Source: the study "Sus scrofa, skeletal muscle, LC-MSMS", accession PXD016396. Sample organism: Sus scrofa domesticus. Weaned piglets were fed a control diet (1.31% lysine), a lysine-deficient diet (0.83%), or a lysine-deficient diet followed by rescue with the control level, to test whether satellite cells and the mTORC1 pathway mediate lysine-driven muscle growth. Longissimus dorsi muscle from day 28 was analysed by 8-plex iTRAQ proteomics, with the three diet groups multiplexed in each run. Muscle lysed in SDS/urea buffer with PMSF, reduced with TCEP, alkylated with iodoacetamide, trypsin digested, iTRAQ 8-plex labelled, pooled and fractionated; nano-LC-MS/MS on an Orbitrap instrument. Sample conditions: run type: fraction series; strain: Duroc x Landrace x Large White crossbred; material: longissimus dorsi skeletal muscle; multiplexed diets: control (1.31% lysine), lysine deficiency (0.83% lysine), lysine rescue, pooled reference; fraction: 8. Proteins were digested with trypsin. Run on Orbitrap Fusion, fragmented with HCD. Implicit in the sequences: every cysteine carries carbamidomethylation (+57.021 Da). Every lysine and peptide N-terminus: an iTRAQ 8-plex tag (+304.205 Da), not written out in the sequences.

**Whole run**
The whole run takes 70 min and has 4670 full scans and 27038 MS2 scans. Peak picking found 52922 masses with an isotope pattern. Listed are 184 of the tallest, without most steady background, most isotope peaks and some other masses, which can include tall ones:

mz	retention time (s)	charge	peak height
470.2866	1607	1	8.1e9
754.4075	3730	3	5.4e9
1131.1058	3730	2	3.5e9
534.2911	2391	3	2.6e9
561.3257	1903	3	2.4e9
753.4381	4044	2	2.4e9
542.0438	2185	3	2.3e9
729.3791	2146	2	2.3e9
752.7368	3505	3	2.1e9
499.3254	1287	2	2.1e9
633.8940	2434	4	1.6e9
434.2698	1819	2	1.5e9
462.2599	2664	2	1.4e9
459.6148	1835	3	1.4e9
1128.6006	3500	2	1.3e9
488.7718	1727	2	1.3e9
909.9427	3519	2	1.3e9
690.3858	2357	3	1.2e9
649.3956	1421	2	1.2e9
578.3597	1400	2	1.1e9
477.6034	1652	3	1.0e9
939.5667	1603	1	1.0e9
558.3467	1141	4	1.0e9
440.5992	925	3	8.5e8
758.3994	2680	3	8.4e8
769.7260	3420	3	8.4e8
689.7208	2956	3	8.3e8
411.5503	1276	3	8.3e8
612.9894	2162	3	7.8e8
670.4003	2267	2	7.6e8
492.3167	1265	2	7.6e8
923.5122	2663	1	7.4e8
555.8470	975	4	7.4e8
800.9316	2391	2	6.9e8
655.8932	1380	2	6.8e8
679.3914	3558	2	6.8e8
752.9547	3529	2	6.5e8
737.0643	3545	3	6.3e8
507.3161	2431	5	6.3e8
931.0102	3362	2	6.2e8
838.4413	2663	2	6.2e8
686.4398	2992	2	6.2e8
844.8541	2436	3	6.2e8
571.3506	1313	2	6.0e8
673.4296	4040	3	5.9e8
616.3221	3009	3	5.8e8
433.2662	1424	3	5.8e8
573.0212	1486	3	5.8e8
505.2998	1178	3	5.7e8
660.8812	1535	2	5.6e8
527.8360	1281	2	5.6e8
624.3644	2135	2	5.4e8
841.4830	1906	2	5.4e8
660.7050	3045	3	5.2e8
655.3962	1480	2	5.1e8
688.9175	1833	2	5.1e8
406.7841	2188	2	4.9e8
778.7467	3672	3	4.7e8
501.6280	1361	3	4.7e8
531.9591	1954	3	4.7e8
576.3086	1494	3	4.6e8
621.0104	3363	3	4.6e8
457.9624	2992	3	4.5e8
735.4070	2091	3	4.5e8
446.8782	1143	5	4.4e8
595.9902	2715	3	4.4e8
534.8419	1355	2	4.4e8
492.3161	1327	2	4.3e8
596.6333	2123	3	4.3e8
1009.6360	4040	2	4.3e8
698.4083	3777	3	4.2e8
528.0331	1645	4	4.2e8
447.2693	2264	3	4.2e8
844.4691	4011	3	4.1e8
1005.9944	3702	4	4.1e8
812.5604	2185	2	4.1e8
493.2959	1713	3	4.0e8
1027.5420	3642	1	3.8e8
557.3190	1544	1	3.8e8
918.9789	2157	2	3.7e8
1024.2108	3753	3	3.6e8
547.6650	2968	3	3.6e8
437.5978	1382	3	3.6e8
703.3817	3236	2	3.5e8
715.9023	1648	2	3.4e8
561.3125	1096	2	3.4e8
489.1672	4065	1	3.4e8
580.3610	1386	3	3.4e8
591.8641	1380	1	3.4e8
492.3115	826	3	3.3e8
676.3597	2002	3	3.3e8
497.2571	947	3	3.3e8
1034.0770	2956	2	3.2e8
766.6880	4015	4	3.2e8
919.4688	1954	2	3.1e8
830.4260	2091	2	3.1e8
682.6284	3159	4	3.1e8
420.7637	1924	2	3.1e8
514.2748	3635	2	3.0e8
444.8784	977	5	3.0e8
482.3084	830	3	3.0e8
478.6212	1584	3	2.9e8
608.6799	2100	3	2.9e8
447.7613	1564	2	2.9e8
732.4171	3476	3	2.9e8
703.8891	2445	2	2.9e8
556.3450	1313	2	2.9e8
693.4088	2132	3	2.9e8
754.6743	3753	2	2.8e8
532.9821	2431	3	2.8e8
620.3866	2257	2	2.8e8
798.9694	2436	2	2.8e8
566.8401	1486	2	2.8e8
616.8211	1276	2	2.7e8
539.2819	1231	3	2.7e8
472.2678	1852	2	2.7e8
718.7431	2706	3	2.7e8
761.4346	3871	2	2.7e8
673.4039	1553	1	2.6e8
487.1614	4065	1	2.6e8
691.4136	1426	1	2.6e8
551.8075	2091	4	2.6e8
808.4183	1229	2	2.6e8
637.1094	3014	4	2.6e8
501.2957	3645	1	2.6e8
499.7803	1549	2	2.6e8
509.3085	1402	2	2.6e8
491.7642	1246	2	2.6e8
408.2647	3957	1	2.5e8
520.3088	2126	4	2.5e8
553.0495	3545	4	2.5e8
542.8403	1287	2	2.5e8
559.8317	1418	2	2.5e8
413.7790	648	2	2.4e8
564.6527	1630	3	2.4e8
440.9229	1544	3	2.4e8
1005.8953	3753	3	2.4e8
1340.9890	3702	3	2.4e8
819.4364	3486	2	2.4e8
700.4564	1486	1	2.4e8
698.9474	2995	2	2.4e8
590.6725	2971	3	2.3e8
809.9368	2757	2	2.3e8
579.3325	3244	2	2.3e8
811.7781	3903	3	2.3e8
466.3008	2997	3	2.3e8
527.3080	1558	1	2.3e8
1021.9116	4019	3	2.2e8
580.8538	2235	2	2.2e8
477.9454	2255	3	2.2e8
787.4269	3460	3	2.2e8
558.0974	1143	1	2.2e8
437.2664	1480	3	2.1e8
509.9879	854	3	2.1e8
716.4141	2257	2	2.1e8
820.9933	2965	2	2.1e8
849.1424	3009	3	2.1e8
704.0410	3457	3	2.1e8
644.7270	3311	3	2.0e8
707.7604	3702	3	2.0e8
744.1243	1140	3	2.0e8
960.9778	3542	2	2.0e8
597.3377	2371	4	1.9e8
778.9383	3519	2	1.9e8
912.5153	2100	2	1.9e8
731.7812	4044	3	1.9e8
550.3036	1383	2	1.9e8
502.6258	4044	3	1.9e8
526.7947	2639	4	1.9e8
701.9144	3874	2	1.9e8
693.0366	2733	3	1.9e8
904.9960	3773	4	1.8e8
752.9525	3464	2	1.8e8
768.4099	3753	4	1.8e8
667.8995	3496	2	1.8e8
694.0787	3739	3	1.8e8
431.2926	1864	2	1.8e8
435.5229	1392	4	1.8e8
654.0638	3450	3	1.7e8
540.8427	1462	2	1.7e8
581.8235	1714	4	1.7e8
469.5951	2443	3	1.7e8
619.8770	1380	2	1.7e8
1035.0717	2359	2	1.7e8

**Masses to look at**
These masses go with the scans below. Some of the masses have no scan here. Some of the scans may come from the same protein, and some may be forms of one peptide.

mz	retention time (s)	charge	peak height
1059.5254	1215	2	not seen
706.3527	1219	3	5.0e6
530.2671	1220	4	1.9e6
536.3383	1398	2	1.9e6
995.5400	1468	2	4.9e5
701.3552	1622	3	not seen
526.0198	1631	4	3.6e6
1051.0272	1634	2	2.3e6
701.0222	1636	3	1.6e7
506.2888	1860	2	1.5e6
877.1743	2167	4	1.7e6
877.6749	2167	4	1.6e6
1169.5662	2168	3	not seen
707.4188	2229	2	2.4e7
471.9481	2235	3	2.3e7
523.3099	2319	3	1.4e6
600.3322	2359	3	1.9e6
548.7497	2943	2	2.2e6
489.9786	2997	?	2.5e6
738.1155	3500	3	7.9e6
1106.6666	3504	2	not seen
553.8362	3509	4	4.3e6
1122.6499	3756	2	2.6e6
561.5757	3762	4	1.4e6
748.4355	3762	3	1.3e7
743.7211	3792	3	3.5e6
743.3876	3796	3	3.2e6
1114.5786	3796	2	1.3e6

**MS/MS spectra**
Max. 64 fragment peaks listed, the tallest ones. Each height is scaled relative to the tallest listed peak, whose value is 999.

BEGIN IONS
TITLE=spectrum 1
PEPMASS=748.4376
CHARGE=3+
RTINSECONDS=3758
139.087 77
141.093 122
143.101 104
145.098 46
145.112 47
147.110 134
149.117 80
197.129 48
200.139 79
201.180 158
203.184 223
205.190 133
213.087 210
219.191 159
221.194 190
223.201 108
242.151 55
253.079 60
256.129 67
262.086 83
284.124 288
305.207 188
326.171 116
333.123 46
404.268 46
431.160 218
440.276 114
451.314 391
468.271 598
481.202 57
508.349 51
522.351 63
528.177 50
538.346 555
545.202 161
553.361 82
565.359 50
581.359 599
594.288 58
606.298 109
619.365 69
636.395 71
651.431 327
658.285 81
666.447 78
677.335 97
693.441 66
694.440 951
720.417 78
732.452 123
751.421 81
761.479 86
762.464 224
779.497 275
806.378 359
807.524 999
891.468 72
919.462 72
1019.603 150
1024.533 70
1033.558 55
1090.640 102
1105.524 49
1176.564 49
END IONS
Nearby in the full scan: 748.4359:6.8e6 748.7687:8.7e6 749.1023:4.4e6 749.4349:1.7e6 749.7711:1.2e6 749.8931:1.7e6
Ranking:
  YILLPDAM[Oxidation]NIQLSK | 0.99
Source protein: SH3 domain-containing protein (A0A8D1MNM1)
Fragment assignments:
* 213.09 = internal PD
* 242.15 = internal IQ
* 262.09 = internal M[Oxidation]N
* 284.12 = internal PDA
* 326.17 = internal LPD
* 333.12 = internal AM[Oxidation]N
* 431.16 = internal PDAM[Oxidation]
* 440.28 = a1
* 451.31 = y1
* 468.27 = b1
* 538.35 = y2
* 545.20 = internal PDAM[Oxidation]N
* 553.36 = a2
* 581.36 = b2
* 651.43 = y3
* 658.29 = internal PDAM[Oxidation]NI
* 666.45 = a3
* 694.44 = b3
* 761.48 = y4-H2O
* 762.46 = y4-NH3
* 779.50 = y4
* 807.52 = b4
* 1019.60 = b6
* 1090.64 = b7

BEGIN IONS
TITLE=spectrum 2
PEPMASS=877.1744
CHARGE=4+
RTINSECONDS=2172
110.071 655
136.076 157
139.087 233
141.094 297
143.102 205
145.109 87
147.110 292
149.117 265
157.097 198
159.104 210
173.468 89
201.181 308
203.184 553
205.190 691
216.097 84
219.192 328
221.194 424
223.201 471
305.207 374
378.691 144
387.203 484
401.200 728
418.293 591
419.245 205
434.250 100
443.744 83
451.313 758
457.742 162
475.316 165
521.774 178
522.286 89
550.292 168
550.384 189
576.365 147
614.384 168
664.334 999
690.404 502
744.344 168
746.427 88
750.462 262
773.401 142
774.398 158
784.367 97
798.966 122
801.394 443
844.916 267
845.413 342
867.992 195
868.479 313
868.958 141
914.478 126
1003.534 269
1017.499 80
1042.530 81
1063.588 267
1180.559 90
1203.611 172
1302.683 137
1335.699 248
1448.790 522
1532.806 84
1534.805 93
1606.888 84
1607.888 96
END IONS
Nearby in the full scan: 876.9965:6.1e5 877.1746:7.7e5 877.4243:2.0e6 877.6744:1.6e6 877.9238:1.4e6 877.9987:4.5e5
Ranking:
  NMNHIQSDNEYKQDYNECYK | 0.99
Source protein: SH3 domain-containing protein (A0A8D1MNM1)
Fragment assignments:
* 110.07 = immonium H
* 136.08 = immonium Y
* 401.20 = b4 2+
* 451.31 = y1
* 457.74 = b5 2+
* 521.77 = b6 2+
* 550.29 = b2
* 614.38 = y2
* 664.33 = b3
* 744.34 = b10 2+
* 773.40 = a4
* 774.40 = y3
* 784.37 = b4-NH3
* 801.39 = b4
* 914.48 = b5
* 1017.50 = y5
* 1042.53 = b6
* 1180.56 = y6

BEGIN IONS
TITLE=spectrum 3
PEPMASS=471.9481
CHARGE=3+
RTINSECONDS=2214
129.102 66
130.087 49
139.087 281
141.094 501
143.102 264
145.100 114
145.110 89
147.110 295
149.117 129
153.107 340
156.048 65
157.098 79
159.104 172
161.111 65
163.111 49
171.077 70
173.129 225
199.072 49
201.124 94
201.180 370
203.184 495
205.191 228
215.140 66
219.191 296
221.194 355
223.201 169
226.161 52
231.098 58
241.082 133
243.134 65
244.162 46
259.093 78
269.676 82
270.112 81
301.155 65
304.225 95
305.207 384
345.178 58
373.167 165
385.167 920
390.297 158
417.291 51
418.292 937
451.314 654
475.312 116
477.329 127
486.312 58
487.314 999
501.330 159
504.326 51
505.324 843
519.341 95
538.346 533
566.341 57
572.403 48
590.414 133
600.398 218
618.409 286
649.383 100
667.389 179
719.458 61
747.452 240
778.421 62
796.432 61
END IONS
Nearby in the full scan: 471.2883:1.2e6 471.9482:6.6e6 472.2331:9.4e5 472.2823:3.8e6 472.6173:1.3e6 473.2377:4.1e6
Ranking:
  LSLEESK | 0.80
  LSIEESK | 0.15
Source protein: SH3 domain-containing protein (A0A8D1MNM1)
Fragment assignments (best match):
* 173.13 = internal SL-CO
* 201.12 = internal SL
* 215.14 = internal LE-CO
* 226.16 = y1 2+
* 231.10 = internal EE-CO
* 241.08 = internal EE-H2O
* 243.13 = internal LE
* 259.09 = internal EE
* 269.68 = y2 2+
* 390.30 = a1
* 418.29 = b1
* 451.31 = y1
* 477.33 = a2
* 487.31 = b2-H2O
* 505.32 = b2
* 538.35 = y2
* 590.41 = a3
* 600.40 = b3-H2O
* 618.41 = b3
* 649.38 = y3-H2O
* 667.39 = y3
* 719.46 = a4
* 747.45 = b4
* 778.42 = y4-H2O
* 796.43 = y4

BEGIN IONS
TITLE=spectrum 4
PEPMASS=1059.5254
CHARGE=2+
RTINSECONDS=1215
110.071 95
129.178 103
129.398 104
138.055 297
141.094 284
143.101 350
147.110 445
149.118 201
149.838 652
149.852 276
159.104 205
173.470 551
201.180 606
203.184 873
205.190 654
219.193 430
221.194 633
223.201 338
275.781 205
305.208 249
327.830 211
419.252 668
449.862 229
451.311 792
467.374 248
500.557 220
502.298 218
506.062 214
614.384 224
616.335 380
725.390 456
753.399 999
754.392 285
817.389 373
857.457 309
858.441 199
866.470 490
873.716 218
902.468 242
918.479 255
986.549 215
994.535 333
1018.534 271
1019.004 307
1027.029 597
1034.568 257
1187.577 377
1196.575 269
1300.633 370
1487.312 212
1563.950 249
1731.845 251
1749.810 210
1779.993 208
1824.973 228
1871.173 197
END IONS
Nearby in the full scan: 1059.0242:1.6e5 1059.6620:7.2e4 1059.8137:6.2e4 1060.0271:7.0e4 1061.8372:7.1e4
Ranking:
  NM[Oxidation]NHIQSDNEYK via the M+1 peak | 0.75
  NMNH[Oxidation]IQSDNEYK via the M+1 peak | 0.05
  anything else | 0.20
Source protein: SH3 domain-containing protein (A0A8D1MNM1), if the peptide is right
Fragment assignments (best match):
* 110.07 = immonium H
* 305.21 = cleaved tag
* 419.25 = b1
* 451.31 = y1
* 614.38 = y2
* 616.34 = b3-CH4SO
* 817.39 = b4
* 857.46 = y4
* 866.47 = b5-CH4SO
* 994.54 = b6-CH4SO
* 1027.03 = parent-CH4SO 2+
* 1187.58 = y7

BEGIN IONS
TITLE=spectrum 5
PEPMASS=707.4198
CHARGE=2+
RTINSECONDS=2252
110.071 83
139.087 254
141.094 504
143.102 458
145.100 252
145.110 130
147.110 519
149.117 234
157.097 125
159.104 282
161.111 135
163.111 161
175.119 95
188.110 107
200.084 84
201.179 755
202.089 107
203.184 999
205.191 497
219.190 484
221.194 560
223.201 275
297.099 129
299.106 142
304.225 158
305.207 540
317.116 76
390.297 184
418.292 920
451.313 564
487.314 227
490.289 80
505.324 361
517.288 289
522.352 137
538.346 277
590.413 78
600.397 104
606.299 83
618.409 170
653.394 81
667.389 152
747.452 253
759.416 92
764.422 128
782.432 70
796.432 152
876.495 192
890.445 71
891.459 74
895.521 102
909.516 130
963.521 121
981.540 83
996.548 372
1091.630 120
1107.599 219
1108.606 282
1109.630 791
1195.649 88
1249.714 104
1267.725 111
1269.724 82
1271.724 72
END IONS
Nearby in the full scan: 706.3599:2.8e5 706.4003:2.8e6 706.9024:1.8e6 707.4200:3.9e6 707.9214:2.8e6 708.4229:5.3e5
Ranking:
  LSLEESK | 0.80
  LSIEESK | 0.20
Source protein: SH3 domain-containing protein (A0A8D1MNM1)
Fragment assignments (best match):
* 390.30 = a1
* 418.29 = b1
* 451.31 = y1
* 487.31 = b2-H2O
* 505.32 = b2
* 538.35 = y2
* 590.41 = a3
* 600.40 = b3-H2O
* 618.41 = b3
* 667.39 = y3
* 747.45 = b4
* 796.43 = y4
* 876.50 = b5
* 909.52 = y5
* 963.52 = b6
* 996.55 = y6

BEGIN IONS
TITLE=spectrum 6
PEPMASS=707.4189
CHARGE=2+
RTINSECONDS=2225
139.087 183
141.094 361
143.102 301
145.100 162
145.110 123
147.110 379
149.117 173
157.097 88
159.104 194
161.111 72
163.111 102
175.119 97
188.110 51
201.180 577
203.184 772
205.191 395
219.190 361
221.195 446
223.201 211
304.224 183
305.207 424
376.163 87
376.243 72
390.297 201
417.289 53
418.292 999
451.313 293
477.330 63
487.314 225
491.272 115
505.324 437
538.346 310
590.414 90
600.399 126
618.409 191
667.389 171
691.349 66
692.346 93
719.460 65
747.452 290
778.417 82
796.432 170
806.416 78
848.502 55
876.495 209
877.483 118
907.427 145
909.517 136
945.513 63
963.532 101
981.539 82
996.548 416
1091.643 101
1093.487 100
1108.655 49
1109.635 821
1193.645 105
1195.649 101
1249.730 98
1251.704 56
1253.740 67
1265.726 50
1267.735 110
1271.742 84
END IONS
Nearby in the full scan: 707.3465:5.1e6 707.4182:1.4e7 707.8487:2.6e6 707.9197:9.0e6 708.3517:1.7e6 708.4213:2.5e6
Ranking:
  LSLEESK | 0.80
  LSIEESK | 0.20
Source protein: SH3 domain-containing protein (A0A8D1MNM1)
Fragment assignments (best match):
* 390.30 = a1
* 418.29 = b1
* 451.31 = y1
* 477.33 = a2
* 487.31 = b2-H2O
* 505.32 = b2
* 538.35 = y2
* 590.41 = a3
* 600.40 = b3-H2O
* 618.41 = b3
* 667.39 = y3
* 719.46 = a4
* 747.45 = b4
* 778.42 = y4-H2O
* 796.43 = y4
* 848.50 = a5
* 876.50 = b5
* 909.52 = y5
* 945.51 = b6-H2O
* 963.53 = b6
* 996.55 = y6

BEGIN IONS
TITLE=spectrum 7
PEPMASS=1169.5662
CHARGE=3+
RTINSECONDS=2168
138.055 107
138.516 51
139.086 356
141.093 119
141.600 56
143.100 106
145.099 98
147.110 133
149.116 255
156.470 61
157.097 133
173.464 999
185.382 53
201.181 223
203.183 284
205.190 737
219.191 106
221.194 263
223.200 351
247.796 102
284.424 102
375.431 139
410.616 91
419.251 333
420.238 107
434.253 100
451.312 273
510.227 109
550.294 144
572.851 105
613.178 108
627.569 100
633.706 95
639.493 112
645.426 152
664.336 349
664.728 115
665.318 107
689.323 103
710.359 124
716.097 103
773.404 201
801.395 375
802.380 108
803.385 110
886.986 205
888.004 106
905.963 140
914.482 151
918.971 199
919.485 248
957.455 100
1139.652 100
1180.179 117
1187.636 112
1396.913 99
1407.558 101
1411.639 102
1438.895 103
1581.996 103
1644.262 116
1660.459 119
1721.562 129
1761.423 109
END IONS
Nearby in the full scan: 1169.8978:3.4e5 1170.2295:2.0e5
Ranking:
  NMNHIQSDNEYKQDYNECYK via the M+1 peak | 0.75
  anything else | 0.25
Source protein: SH3 domain-containing protein (A0A8D1MNM1), if the peptide is right
Fragment assignments:
* 419.25 = b1
* 451.31 = y1
* 550.29 = b2
* 664.34 = b3
* 773.40 = a4
* 801.40 = b4
* 914.48 = b5

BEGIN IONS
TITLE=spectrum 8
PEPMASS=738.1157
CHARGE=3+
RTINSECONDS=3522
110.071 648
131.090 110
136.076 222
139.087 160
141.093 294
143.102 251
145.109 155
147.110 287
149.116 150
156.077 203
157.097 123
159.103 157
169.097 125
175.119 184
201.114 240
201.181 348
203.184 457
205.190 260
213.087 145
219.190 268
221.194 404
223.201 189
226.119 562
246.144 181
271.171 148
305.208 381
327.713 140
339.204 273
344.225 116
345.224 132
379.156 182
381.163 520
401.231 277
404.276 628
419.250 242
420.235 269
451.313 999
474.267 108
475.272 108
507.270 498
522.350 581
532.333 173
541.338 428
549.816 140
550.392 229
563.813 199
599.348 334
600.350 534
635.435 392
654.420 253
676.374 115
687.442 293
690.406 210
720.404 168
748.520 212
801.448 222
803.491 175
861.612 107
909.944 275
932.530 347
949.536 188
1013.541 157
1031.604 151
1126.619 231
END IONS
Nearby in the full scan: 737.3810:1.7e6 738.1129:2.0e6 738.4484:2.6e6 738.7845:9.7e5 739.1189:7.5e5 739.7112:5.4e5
Ranking:
  VHIM[Oxidation]PDIPQIILAK | 0.99
Source protein: SH3 domain-containing protein (A0A8D1MNM1)
Fragment assignments:
* 110.07 = immonium H
* 271.17 = b2 2+
* 327.71 = b3 2+
* 401.23 = b4 2+
* 404.28 = b1
* 451.31 = y1
* 507.27 = b6 2+
* 522.35 = y2
* 541.34 = b2
* 563.81 = b7 2+
* 635.44 = y3
* 654.42 = b3
* 676.37 = b9 2+
* 748.52 = y4
* 801.45 = b4
* 861.61 = y5
* 949.54 = b6-CH4SO
* 1013.54 = b6
* 1126.62 = b7

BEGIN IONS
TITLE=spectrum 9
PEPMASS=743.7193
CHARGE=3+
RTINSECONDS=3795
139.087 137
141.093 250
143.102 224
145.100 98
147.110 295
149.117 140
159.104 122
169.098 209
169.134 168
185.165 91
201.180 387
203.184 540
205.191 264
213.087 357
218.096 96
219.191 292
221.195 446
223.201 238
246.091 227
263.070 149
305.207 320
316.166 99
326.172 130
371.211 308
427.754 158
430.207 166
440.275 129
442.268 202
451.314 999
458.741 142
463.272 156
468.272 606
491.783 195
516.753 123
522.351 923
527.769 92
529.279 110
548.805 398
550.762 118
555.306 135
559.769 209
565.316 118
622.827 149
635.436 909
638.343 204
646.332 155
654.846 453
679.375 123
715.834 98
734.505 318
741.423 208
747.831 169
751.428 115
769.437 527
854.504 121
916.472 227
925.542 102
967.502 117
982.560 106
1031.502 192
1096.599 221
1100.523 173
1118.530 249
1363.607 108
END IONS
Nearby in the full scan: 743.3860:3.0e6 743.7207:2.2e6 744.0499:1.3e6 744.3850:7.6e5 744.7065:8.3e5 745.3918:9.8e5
Ranking:
  YSTLM[Oxidation]DSMNMVLAK via the M+1 peak | 0.98
Source protein: SH3 domain-containing protein (A0A8D1MNM1)
Fragment assignments:
* 440.28 = a1
* 451.31 = y1
* 468.27 = b1
* 522.35 = y2
* 555.31 = b2
* 635.44 = y3
* 638.34 = b3-H2O
* 734.51 = y4
* 751.43 = b4-H2O
* 769.44 = b4
* 916.47 = b5
* 967.50 = b6-CH4SO
* 1031.50 = b6
* 1100.52 = b7-H2O
* 1118.53 = b7
* 1363.61 = b9

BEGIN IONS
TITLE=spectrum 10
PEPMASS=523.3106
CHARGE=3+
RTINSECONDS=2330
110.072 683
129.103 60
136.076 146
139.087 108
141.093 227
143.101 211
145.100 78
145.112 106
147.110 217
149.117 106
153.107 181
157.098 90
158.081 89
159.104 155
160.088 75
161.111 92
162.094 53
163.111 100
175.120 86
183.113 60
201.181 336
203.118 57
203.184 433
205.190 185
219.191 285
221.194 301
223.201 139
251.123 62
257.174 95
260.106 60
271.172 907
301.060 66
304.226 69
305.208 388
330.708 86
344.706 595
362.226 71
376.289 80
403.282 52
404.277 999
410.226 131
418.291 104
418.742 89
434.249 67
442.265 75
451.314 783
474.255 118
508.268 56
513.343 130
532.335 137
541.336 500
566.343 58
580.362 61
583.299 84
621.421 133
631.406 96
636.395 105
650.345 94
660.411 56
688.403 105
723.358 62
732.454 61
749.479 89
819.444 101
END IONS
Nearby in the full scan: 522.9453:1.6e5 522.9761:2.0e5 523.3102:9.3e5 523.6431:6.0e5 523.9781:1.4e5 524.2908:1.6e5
Ranking:
  VHFMQVAK | 0.98
Source protein: SH3 domain-containing protein (A0A8D1MNM1)
Fragment assignments:
* 110.07 = immonium H
* 260.11 = internal MQ
* 271.17 = b2 2+
* 344.71 = b3 2+
* 404.28 = b1
* 410.23 = b4 2+
* 451.31 = y1
* 474.26 = b5 2+
* 513.34 = a2
* 541.34 = b2
* 621.42 = y3
* 660.41 = a3
* 688.40 = b3
* 732.45 = y4-NH3
* 749.48 = y4
* 819.44 = b4

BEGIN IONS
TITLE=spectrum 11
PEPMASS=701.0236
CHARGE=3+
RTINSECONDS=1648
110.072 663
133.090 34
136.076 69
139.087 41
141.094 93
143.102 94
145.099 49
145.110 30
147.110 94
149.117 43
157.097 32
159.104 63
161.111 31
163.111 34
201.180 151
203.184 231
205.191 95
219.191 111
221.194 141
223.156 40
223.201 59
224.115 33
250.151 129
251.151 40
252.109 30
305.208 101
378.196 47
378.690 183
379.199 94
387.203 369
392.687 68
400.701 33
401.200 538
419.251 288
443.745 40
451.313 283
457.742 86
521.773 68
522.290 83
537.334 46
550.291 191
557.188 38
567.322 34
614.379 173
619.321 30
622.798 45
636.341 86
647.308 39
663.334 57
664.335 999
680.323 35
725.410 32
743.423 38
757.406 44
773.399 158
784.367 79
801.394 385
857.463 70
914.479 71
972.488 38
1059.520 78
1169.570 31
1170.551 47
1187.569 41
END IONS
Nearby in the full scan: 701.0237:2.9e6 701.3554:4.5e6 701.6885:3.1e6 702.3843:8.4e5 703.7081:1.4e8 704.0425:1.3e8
Against scan 2, this peptide measures about 1404.62 Da lighter. Recurring here: scan 2's b3, b4, b4 2+, b5, b5 2+, b6 2+, y1 and y2.
Ranking:
  NMNHIQSDNEYK | 0.99
Source protein: SH3 domain-containing protein (A0A8D1MNM1)
Fragment assignments:
* 110.07 = immonium H
* 136.08 = immonium Y
* 223.16 = internal HI-CO
* 224.12 = internal NH-CO
* 251.15 = internal HI
* 252.11 = internal NH
* 392.69 = b4-NH3 2+
* 401.20 = b4 2+
* 419.25 = b1
* 451.31 = y1
* 457.74 = b5 2+
* 521.77 = b6 2+
* 550.29 = b2
* 614.38 = y2
* 622.80 = b8 2+
* 636.34 = a3
* 647.31 = b3-NH3
* 664.34 = b3
* 725.41 = y3-H2O
* 743.42 = y3
* 773.40 = a4
* 784.37 = b4-NH3
* 801.39 = b4
* 857.46 = y4
* 914.48 = b5
* 972.49 = y5
* 1059.52 = y6
* 1169.57 = y7-H2O
* 1170.55 = y7-NH3
* 1187.57 = y7

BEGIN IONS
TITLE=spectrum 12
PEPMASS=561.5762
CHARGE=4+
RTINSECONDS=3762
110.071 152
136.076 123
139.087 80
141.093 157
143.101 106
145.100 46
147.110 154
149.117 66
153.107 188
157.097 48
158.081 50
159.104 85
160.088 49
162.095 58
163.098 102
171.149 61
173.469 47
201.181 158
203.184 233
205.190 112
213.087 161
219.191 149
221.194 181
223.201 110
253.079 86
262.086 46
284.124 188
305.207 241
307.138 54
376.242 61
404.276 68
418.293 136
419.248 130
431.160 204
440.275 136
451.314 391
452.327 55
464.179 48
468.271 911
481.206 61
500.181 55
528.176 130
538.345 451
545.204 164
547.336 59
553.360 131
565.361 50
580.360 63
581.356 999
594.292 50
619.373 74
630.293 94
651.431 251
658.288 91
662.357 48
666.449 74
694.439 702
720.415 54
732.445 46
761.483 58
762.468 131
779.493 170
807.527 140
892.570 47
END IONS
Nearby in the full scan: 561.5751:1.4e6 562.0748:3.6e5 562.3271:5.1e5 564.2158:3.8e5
The same neutral mass as scan 1, at another charge and at about the same time. The peaks in common include scan 1's b1, b2, b3, b4, y1, y2, y3 and y4.
Ranking:
  YILLPDAM[Oxidation]NIQLSK | 0.99
Source protein: SH3 domain-containing protein (A0A8D1MNM1)
Fragment assignments:
* 136.08 = immonium Y
* 213.09 = internal PD
* 262.09 = internal M[Oxidation]N
* 284.12 = internal PDA
* 440.28 = a1
* 451.31 = y1
* 468.27 = b1
* 538.35 = y2
* 553.36 = a2
* 581.36 = b2
* 651.43 = y3
* 666.45 = a3
* 694.44 = b3
* 761.48 = y4-H2O
* 762.47 = y4-NH3
* 779.49 = y4
* 807.53 = b4
* 892.57 = y5

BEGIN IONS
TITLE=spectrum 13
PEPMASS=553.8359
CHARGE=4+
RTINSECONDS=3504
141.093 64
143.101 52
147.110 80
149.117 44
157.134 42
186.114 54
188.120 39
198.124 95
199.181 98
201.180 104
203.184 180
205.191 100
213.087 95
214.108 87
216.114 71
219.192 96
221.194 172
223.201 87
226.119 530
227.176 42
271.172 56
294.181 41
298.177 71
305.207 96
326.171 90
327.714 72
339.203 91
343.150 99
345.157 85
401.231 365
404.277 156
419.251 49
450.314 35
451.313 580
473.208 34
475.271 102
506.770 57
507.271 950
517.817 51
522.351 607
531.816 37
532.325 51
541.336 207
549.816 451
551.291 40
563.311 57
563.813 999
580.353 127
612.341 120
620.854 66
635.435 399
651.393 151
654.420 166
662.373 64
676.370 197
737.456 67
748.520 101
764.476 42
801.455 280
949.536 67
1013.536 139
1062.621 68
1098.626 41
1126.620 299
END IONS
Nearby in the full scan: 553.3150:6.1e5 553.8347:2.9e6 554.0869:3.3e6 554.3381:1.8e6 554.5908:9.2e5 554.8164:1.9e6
The same neutral mass as scan 8, at another charge and at about the same time. Shared peaks include scan 8's b6 2+, b7, b7 2+, b9 2+, y1, y2, y3 and y4.
Ranking:
  VHIM[Oxidation]PDIPQIILAK | 0.99
Source protein: SH3 domain-containing protein (A0A8D1MNM1)
Fragment assignments:
* 198.12 = internal PQ-CO
* 199.18 = internal II-CO
* 213.09 = internal PD
* 226.12 = internal PQ
* 227.18 = internal II
* 271.17 = b2 2+
* 326.17 = internal PDI
* 327.71 = b3 2+
* 339.20 = internal IPQ
* 401.23 = b4 2+
* 404.28 = b1
* 451.31 = y1
* 507.27 = b6 2+
* 522.35 = y2
* 541.34 = b2
* 563.81 = b7 2+
* 612.34 = b8 2+
* 635.44 = y3
* 654.42 = b3
* 676.37 = b9 2+
* 737.46 = b4-CH4SO
* 748.52 = y4
* 801.46 = b4
* 949.54 = b6-CH4SO
* 1013.54 = b6
* 1062.62 = b7-CH4SO
* 1098.63 = a7
* 1126.62 = b7

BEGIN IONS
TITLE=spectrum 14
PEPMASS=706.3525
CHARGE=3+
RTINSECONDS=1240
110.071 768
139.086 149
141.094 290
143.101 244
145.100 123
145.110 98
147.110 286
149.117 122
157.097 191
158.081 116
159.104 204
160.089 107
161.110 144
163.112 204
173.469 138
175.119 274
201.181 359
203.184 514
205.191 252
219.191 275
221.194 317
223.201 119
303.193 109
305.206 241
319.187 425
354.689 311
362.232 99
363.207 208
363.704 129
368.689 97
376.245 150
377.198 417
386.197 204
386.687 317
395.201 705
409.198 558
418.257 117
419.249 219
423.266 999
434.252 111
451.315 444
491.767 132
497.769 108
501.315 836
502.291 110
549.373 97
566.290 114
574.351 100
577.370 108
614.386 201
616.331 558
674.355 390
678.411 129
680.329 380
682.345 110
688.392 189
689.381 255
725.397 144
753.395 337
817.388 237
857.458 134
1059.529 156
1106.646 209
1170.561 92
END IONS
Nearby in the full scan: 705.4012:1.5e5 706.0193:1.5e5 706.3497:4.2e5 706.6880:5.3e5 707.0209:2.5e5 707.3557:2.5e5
Against scan 11, the neutral mass is about 15.99 Da heavier. Shared peaks include that scan's b1, y1, y2, y4 and y6. Moved by the same mass, divided by the ion's charge: scan 11's b2 to 566.29, b3 to 680.33, b4 to 817.39, b4 2+ to 409.20.
Ranking:
  NM[Oxidation]NHIQSDNEYK | 0.99
Source protein: SH3 domain-containing protein (A0A8D1MNM1)
Fragment assignments:
* 110.07 = immonium H
* 363.21 = y3-H2O 2+
* 363.70 = y3-NH3 2+
* 409.20 = b4 2+
* 419.25 = b1
* 451.32 = y1
* 502.29 = b2-CH4SO
* 566.29 = b2
* 614.39 = y2
* 616.33 = b3-CH4SO
* 680.33 = b3
* 725.40 = y3-H2O
* 753.40 = b4-CH4SO
* 817.39 = b4
* 857.46 = y4
* 1059.53 = y6
* 1170.56 = y7-NH3

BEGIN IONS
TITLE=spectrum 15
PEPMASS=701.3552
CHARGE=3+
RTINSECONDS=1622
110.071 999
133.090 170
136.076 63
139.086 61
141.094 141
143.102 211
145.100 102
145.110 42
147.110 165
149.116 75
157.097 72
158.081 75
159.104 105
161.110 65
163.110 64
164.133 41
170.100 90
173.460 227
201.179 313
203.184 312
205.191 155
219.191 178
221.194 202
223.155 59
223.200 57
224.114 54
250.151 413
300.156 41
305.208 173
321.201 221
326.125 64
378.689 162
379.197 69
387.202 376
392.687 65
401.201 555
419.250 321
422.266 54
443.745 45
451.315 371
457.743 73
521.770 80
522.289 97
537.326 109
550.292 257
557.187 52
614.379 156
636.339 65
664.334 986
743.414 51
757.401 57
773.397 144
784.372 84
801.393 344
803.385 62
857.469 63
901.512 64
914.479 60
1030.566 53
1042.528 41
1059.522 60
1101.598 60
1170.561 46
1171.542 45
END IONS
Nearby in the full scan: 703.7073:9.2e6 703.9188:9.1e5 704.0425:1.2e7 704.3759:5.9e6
Ranking:
  NMNHIQSDNEYK via the M+1 peak | 0.99
Source protein: SH3 domain-containing protein (A0A8D1MNM1)
Fragment assignments:
* 110.07 = immonium H
* 136.08 = immonium Y
* 305.21 = cleaved tag
* 392.69 = b4-NH3 2+
* 401.20 = b4 2+
* 419.25 = b1
* 451.32 = y1
* 457.74 = b5 2+
* 521.77 = b6 2+
* 550.29 = b2
* 614.38 = y2
* 636.34 = a3
* 664.33 = b3
* 743.41 = y3
* 773.40 = a4
* 784.37 = b4-NH3
* 801.39 = b4
* 857.47 = y4
* 914.48 = b5
* 1042.53 = b6
* 1059.52 = y6
* 1170.56 = y7-NH3

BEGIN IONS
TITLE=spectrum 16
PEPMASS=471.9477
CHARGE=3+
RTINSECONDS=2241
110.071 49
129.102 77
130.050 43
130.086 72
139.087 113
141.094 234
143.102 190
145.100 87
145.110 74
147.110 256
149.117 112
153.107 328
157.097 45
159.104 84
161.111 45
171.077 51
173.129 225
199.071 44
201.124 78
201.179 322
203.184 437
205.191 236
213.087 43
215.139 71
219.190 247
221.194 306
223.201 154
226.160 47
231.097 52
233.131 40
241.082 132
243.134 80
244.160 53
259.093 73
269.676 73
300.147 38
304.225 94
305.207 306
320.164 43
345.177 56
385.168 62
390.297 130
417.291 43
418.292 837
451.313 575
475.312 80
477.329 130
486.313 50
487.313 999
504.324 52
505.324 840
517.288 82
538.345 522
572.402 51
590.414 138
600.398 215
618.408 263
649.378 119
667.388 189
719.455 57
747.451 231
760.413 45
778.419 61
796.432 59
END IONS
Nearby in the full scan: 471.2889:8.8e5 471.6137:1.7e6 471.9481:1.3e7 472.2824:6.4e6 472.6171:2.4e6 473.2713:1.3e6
Ranking:
  LSLEESK | 0.80
  LSIEESK | 0.20
Source protein: SH3 domain-containing protein (A0A8D1MNM1)
Fragment assignments (best match):
* 226.16 = y1 2+
* 269.68 = y2 2+
* 305.21 = cleaved tag
* 390.30 = a1
* 418.29 = b1
* 451.31 = y1
* 477.33 = a2
* 487.31 = b2-H2O
* 505.32 = b2
* 538.35 = y2
* 590.41 = a3
* 600.40 = b3-H2O
* 618.41 = b3
* 649.38 = y3-H2O
* 667.39 = y3
* 719.46 = a4
* 747.45 = b4
* 778.42 = y4-H2O
* 796.43 = y4

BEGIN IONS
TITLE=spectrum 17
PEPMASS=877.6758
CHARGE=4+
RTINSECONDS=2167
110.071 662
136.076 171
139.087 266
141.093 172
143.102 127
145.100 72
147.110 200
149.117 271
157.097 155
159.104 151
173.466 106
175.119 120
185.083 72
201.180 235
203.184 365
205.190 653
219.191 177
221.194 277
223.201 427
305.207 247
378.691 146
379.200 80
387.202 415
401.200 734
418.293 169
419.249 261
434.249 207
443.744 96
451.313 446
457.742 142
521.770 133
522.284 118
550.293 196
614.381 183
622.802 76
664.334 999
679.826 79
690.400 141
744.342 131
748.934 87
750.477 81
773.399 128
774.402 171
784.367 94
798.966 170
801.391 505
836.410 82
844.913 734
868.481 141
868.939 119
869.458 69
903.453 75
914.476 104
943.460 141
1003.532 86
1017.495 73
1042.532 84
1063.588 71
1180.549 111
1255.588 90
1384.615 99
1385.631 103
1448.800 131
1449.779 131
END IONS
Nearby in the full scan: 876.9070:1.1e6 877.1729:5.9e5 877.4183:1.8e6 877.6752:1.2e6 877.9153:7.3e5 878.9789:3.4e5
Ranking:
  NMNHIQSDNEYKQDYNECYK via the M+2 peak | 0.95
Source protein: SH3 domain-containing protein (A0A8D1MNM1)
Fragment assignments:
* 110.07 = immonium H
* 136.08 = immonium Y
* 379.20 = y3-NH3 2+
* 401.20 = b4 2+
* 419.25 = b1
* 451.31 = y1
* 457.74 = b5 2+
* 521.77 = b6 2+
* 550.29 = b2
* 614.38 = y2
* 622.80 = b8 2+
* 664.33 = b3
* 679.83 = b9 2+
* 744.34 = b10 2+
* 773.40 = a4
* 774.40 = y3
* 784.37 = b4-NH3
* 801.39 = b4
* 903.45 = y4
* 914.48 = b5
* 1017.50 = y5
* 1042.53 = b6
* 1180.55 = y6

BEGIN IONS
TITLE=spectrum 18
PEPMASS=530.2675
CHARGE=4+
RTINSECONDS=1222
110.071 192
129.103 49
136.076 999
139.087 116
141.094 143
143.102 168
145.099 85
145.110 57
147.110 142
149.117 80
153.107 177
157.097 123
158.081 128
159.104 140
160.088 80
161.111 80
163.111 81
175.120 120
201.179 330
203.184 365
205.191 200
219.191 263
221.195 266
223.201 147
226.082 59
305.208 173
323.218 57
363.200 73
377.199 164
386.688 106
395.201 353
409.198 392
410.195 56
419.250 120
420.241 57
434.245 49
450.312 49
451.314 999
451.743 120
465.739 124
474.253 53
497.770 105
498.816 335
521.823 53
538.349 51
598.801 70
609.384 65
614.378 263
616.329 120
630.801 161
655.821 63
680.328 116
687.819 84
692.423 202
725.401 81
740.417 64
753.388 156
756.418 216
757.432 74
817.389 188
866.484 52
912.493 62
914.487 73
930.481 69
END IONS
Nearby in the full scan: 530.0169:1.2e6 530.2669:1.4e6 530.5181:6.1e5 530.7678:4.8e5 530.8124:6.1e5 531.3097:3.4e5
Ranking:
  NM[Oxidation]NHIQSDNEYK via the M+1 peak | 0.98
Source protein: SH3 domain-containing protein (A0A8D1MNM1)
Fragment assignments:
* 110.07 = immonium H
* 136.08 = immonium Y
* 409.20 = b4 2+
* 419.25 = b1
* 451.31 = y1
* 465.74 = b5 2+
* 614.38 = y2
* 616.33 = b3-CH4SO
* 630.80 = b8 2+
* 680.33 = b3
* 687.82 = b9 2+
* 725.40 = y3-H2O
* 753.39 = b4-CH4SO
* 817.39 = b4
* 930.48 = b5

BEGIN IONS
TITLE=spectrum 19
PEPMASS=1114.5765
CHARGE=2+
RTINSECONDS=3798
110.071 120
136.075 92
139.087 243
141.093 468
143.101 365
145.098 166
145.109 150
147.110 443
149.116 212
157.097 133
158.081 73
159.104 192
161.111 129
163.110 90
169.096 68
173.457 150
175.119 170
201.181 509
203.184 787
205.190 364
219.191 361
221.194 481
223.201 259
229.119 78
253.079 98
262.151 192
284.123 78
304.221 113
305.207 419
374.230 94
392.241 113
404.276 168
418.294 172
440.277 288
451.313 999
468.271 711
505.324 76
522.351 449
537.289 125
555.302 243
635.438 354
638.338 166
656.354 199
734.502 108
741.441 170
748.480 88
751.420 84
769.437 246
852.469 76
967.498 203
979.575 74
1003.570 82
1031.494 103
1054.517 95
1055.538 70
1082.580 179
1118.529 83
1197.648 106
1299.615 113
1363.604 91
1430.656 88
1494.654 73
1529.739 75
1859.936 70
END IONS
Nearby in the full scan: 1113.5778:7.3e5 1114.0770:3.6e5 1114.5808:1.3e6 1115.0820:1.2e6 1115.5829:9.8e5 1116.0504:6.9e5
Ranking:
  YSTLM[Oxidation]DSMNMVLAK | 0.99
Source protein: SH3 domain-containing protein (A0A8D1MNM1)
Fragment assignments:
* 136.08 = immonium Y
* 440.28 = a1
* 451.31 = y1
* 468.27 = b1
* 505.32 = y2-NH3
* 522.35 = y2
* 537.29 = b2-H2O
* 555.30 = b2
* 635.44 = y3
* 638.34 = b3-H2O
* 656.35 = b3
* 734.50 = y4
* 741.44 = a4
* 751.42 = b4-H2O
* 769.44 = b4
* 852.47 = b5-CH4SO
* 967.50 = b6-CH4SO
* 979.58 = y6
* 1031.49 = b6
* 1082.58 = parent-CH4SO 2+
* 1118.53 = b7
* 1197.65 = y8
* 1299.62 = b9-CH4SO
* 1363.60 = b9
* 1430.66 = b10-CH4SO
* 1494.65 = b10

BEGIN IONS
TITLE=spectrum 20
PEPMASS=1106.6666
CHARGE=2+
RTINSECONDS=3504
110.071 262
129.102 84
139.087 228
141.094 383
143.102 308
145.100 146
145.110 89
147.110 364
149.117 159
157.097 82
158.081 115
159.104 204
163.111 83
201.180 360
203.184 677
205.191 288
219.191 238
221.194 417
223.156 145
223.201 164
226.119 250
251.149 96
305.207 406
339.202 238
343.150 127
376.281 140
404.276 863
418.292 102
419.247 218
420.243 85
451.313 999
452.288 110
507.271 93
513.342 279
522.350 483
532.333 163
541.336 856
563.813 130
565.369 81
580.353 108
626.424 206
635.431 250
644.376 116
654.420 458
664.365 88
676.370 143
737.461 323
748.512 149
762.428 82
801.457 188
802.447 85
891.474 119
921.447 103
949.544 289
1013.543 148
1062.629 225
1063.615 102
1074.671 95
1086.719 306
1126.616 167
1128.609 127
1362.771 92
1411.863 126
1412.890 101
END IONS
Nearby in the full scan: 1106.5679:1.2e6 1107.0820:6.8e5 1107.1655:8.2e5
Same neutral mass as scan 13, at another charge and at about the same time. Shared peaks include scan 13's b6, b7, b7 2+, b9 2+, y1, y2, y3 and y4.
Ranking:
  VHIM[Oxidation]PDIPQIILAK | 0.99
Source protein: SH3 domain-containing protein (A0A8D1MNM1)
Fragment assignments:
* 110.07 = immonium H
* 223.16 = internal HI-CO
* 226.12 = internal PQ
* 251.15 = internal HI
* 339.20 = internal IPQ
* 376.28 = a1
* 404.28 = b1
* 451.31 = y1
* 513.34 = a2
* 522.35 = y2
* 541.34 = b2
* 563.81 = b7 2+
* 565.37 = internal PQIIL
* 626.42 = a3
* 635.43 = y3
* 654.42 = b3
* 664.37 = internal PDIPQI
* 676.37 = b9 2+
* 737.46 = b4-CH4SO
* 748.51 = y4
* 801.46 = b4
* 1013.54 = b6
* 1074.67 = parent-CH4SO 2+
* 1086.72 = y7
* 1126.62 = b7
* 1411.86 = y10

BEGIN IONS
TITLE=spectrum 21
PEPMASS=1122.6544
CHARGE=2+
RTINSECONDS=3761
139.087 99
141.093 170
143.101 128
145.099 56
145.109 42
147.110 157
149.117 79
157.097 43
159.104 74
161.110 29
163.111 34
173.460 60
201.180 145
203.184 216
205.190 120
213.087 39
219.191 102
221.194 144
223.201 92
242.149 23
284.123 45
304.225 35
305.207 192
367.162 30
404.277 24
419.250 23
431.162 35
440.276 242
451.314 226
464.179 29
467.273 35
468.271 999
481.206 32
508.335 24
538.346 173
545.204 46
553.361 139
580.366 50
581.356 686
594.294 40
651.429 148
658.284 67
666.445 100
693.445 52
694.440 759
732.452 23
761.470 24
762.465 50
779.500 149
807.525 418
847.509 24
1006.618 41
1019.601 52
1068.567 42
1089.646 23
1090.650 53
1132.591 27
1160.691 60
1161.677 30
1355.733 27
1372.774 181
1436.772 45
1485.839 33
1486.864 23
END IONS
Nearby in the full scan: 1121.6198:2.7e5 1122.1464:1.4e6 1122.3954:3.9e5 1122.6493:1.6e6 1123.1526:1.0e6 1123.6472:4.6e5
Ranking:
  YILLPDAM[Oxidation]NIQLSK via the M+1 peak | 0.99
Source protein: SH3 domain-containing protein (A0A8D1MNM1)
Fragment assignments:
* 213.09 = internal PD
* 242.15 = internal IQ
* 284.12 = internal PDA
* 440.28 = a1
* 451.31 = y1
* 468.27 = b1
* 538.35 = y2
* 553.36 = a2
* 581.36 = b2
* 651.43 = y3
* 658.28 = internal PDAM[Oxidation]NI
* 666.45 = a3
* 694.44 = b3
* 761.47 = y4-H2O
* 762.47 = y4-NH3
* 779.50 = y4
* 807.53 = b4
* 1006.62 = y6
* 1019.60 = b6
* 1089.65 = y7-CH4SO
* 1090.65 = b7
* 1160.69 = y8-CH4SO
* 1372.77 = y10-CH4SO
* 1436.77 = y10
* 1485.84 = y11-CH4SO

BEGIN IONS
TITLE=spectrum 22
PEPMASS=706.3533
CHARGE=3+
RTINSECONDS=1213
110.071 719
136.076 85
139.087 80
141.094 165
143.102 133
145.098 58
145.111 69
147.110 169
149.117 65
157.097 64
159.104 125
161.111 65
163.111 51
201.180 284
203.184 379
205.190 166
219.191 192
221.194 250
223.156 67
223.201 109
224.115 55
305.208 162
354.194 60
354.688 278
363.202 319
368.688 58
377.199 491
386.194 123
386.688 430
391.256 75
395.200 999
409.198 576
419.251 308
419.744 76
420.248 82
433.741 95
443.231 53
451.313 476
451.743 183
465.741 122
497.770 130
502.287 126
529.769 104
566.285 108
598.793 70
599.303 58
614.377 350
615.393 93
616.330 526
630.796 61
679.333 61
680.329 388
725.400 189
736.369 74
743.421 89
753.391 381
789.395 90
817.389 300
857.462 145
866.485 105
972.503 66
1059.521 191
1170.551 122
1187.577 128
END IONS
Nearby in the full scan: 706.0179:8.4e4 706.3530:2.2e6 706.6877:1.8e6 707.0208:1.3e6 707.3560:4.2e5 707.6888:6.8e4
Same precursor as scan 14 and at about the same time. The peaks in common include that scan's b2, b3, b4, b4 2+, y1, y2, y4 and y6.
Ranking:
  NM[Oxidation]NHIQSDNEYK | 0.99
Source protein: SH3 domain-containing protein (A0A8D1MNM1)
Fragment assignments:
* 110.07 = immonium H
* 136.08 = immonium Y
* 391.26 = a1
* 409.20 = b4 2+
* 419.25 = b1
* 451.31 = y1
* 465.74 = b5 2+
* 502.29 = b2-CH4SO
* 529.77 = b6 2+
* 566.29 = b2
* 614.38 = y2
* 616.33 = b3-CH4SO
* 630.80 = b8 2+
* 680.33 = b3
* 743.42 = y3
* 753.39 = b4-CH4SO
* 789.40 = a4
* 817.39 = b4
* 857.46 = y4
* 1059.52 = y6
* 1170.55 = y7-NH3
* 1187.58 = y7

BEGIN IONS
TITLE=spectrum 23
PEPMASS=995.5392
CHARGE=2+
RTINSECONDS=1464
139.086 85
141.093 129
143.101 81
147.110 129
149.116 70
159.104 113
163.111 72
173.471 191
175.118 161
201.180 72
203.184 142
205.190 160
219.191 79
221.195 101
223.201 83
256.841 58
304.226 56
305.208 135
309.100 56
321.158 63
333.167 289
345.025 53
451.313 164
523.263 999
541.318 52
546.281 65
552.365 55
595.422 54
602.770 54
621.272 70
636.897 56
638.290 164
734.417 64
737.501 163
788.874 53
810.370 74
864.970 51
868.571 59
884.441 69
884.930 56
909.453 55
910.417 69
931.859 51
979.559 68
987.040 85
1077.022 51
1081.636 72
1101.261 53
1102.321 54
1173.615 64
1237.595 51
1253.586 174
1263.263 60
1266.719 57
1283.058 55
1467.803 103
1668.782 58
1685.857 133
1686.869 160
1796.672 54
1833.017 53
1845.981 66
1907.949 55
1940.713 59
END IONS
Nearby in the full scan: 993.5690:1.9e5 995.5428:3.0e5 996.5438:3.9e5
Ranking:
  KSQEVATN[Deamidated]ANYR | 0.99
Source protein: SH3 domain-containing protein (A0A8D1MNM1)
Fragment assignments:
* 175.12 = y1
* 321.16 = y2-NH3
* 523.26 = y4
* 621.27 = y5-NH3
* 638.29 = y5
* 734.42 = b8 2+
* 737.50 = b1
* 810.37 = y7
* 909.45 = y8
* 987.04 = parent-NH3 2+
* 1081.64 = b4
* 1253.59 = y11
* 1467.80 = b8

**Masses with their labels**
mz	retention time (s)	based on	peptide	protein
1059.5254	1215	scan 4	NM[Oxidation]NHIQSDNEYK via the M+1 peak (uncertain)	SH3 domain-containing protein (A0A8D1MNM1), if the peptide is right
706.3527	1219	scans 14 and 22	NM[Oxidation]NHIQSDNEYK	SH3 domain-containing protein (A0A8D1MNM1)
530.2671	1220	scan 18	NM[Oxidation]NHIQSDNEYK via the M+1 peak	SH3 domain-containing protein (A0A8D1MNM1)
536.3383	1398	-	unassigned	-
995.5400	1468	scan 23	KSQEVATN[Deamidated]ANYR	SH3 domain-containing protein (A0A8D1MNM1)
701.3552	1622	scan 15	NMNHIQSDNEYK via the M+1 peak	SH3 domain-containing protein (A0A8D1MNM1)
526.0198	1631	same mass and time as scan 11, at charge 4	NMNHIQSDNEYK	SH3 domain-containing protein (A0A8D1MNM1)
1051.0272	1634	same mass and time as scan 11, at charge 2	NMNHIQSDNEYK	SH3 domain-containing protein (A0A8D1MNM1)
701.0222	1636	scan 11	NMNHIQSDNEYK	SH3 domain-containing protein (A0A8D1MNM1)
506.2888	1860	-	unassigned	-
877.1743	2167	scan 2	NMNHIQSDNEYKQDYNECYK	SH3 domain-containing protein (A0A8D1MNM1)
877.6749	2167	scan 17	NMNHIQSDNEYKQDYNECYK via the M+2 peak	SH3 domain-containing protein (A0A8D1MNM1)
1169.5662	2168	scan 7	NMNHIQSDNEYKQDYNECYK via the M+1 peak (uncertain)	SH3 domain-containing protein (A0A8D1MNM1), if the peptide is right
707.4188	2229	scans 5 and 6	LSLEESK (I or L uncertain)	SH3 domain-containing protein (A0A8D1MNM1)
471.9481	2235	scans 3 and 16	LSLEESK (I or L uncertain)	SH3 domain-containing protein (A0A8D1MNM1)
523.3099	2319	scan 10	VHFMQVAK	SH3 domain-containing protein (A0A8D1MNM1)
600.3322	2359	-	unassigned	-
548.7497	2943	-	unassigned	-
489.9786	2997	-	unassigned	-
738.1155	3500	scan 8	VHIM[Oxidation]PDIPQIILAK	SH3 domain-containing protein (A0A8D1MNM1)
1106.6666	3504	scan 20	VHIM[Oxidation]PDIPQIILAK	SH3 domain-containing protein (A0A8D1MNM1)
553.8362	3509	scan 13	VHIM[Oxidation]PDIPQIILAK	SH3 domain-containing protein (A0A8D1MNM1)
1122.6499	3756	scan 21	YILLPDAM[Oxidation]NIQLSK via the M+1 peak	SH3 domain-containing protein (A0A8D1MNM1)
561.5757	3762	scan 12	YILLPDAM[Oxidation]NIQLSK	SH3 domain-containing protein (A0A8D1MNM1)
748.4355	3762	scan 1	YILLPDAM[Oxidation]NIQLSK	SH3 domain-containing protein (A0A8D1MNM1)
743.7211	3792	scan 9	YSTLM[Oxidation]DSMNMVLAK via the M+1 peak	SH3 domain-containing protein (A0A8D1MNM1)
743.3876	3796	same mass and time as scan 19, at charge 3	YSTLM[Oxidation]DSMNMVLAK	SH3 domain-containing protein (A0A8D1MNM1)
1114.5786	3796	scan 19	YSTLM[Oxidation]DSMNMVLAK	SH3 domain-containing protein (A0A8D1MNM1)

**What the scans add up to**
- Scans 1, 2, 3, 5, 6, 8, 9, 10, 11, 12, 13, 14, 15, 16, 17, 18, 19, 20, 21, 22 and 23: 8 peptides of SH3 domain-containing protein (A0A8D1MNM1). These scans cover residues 1839-1846, 1878-1889, 1964-1977, 1999-2012, 2025-2031 and 2139-2172 of its 6666 residues. Scans 4 and 7 may belong here too.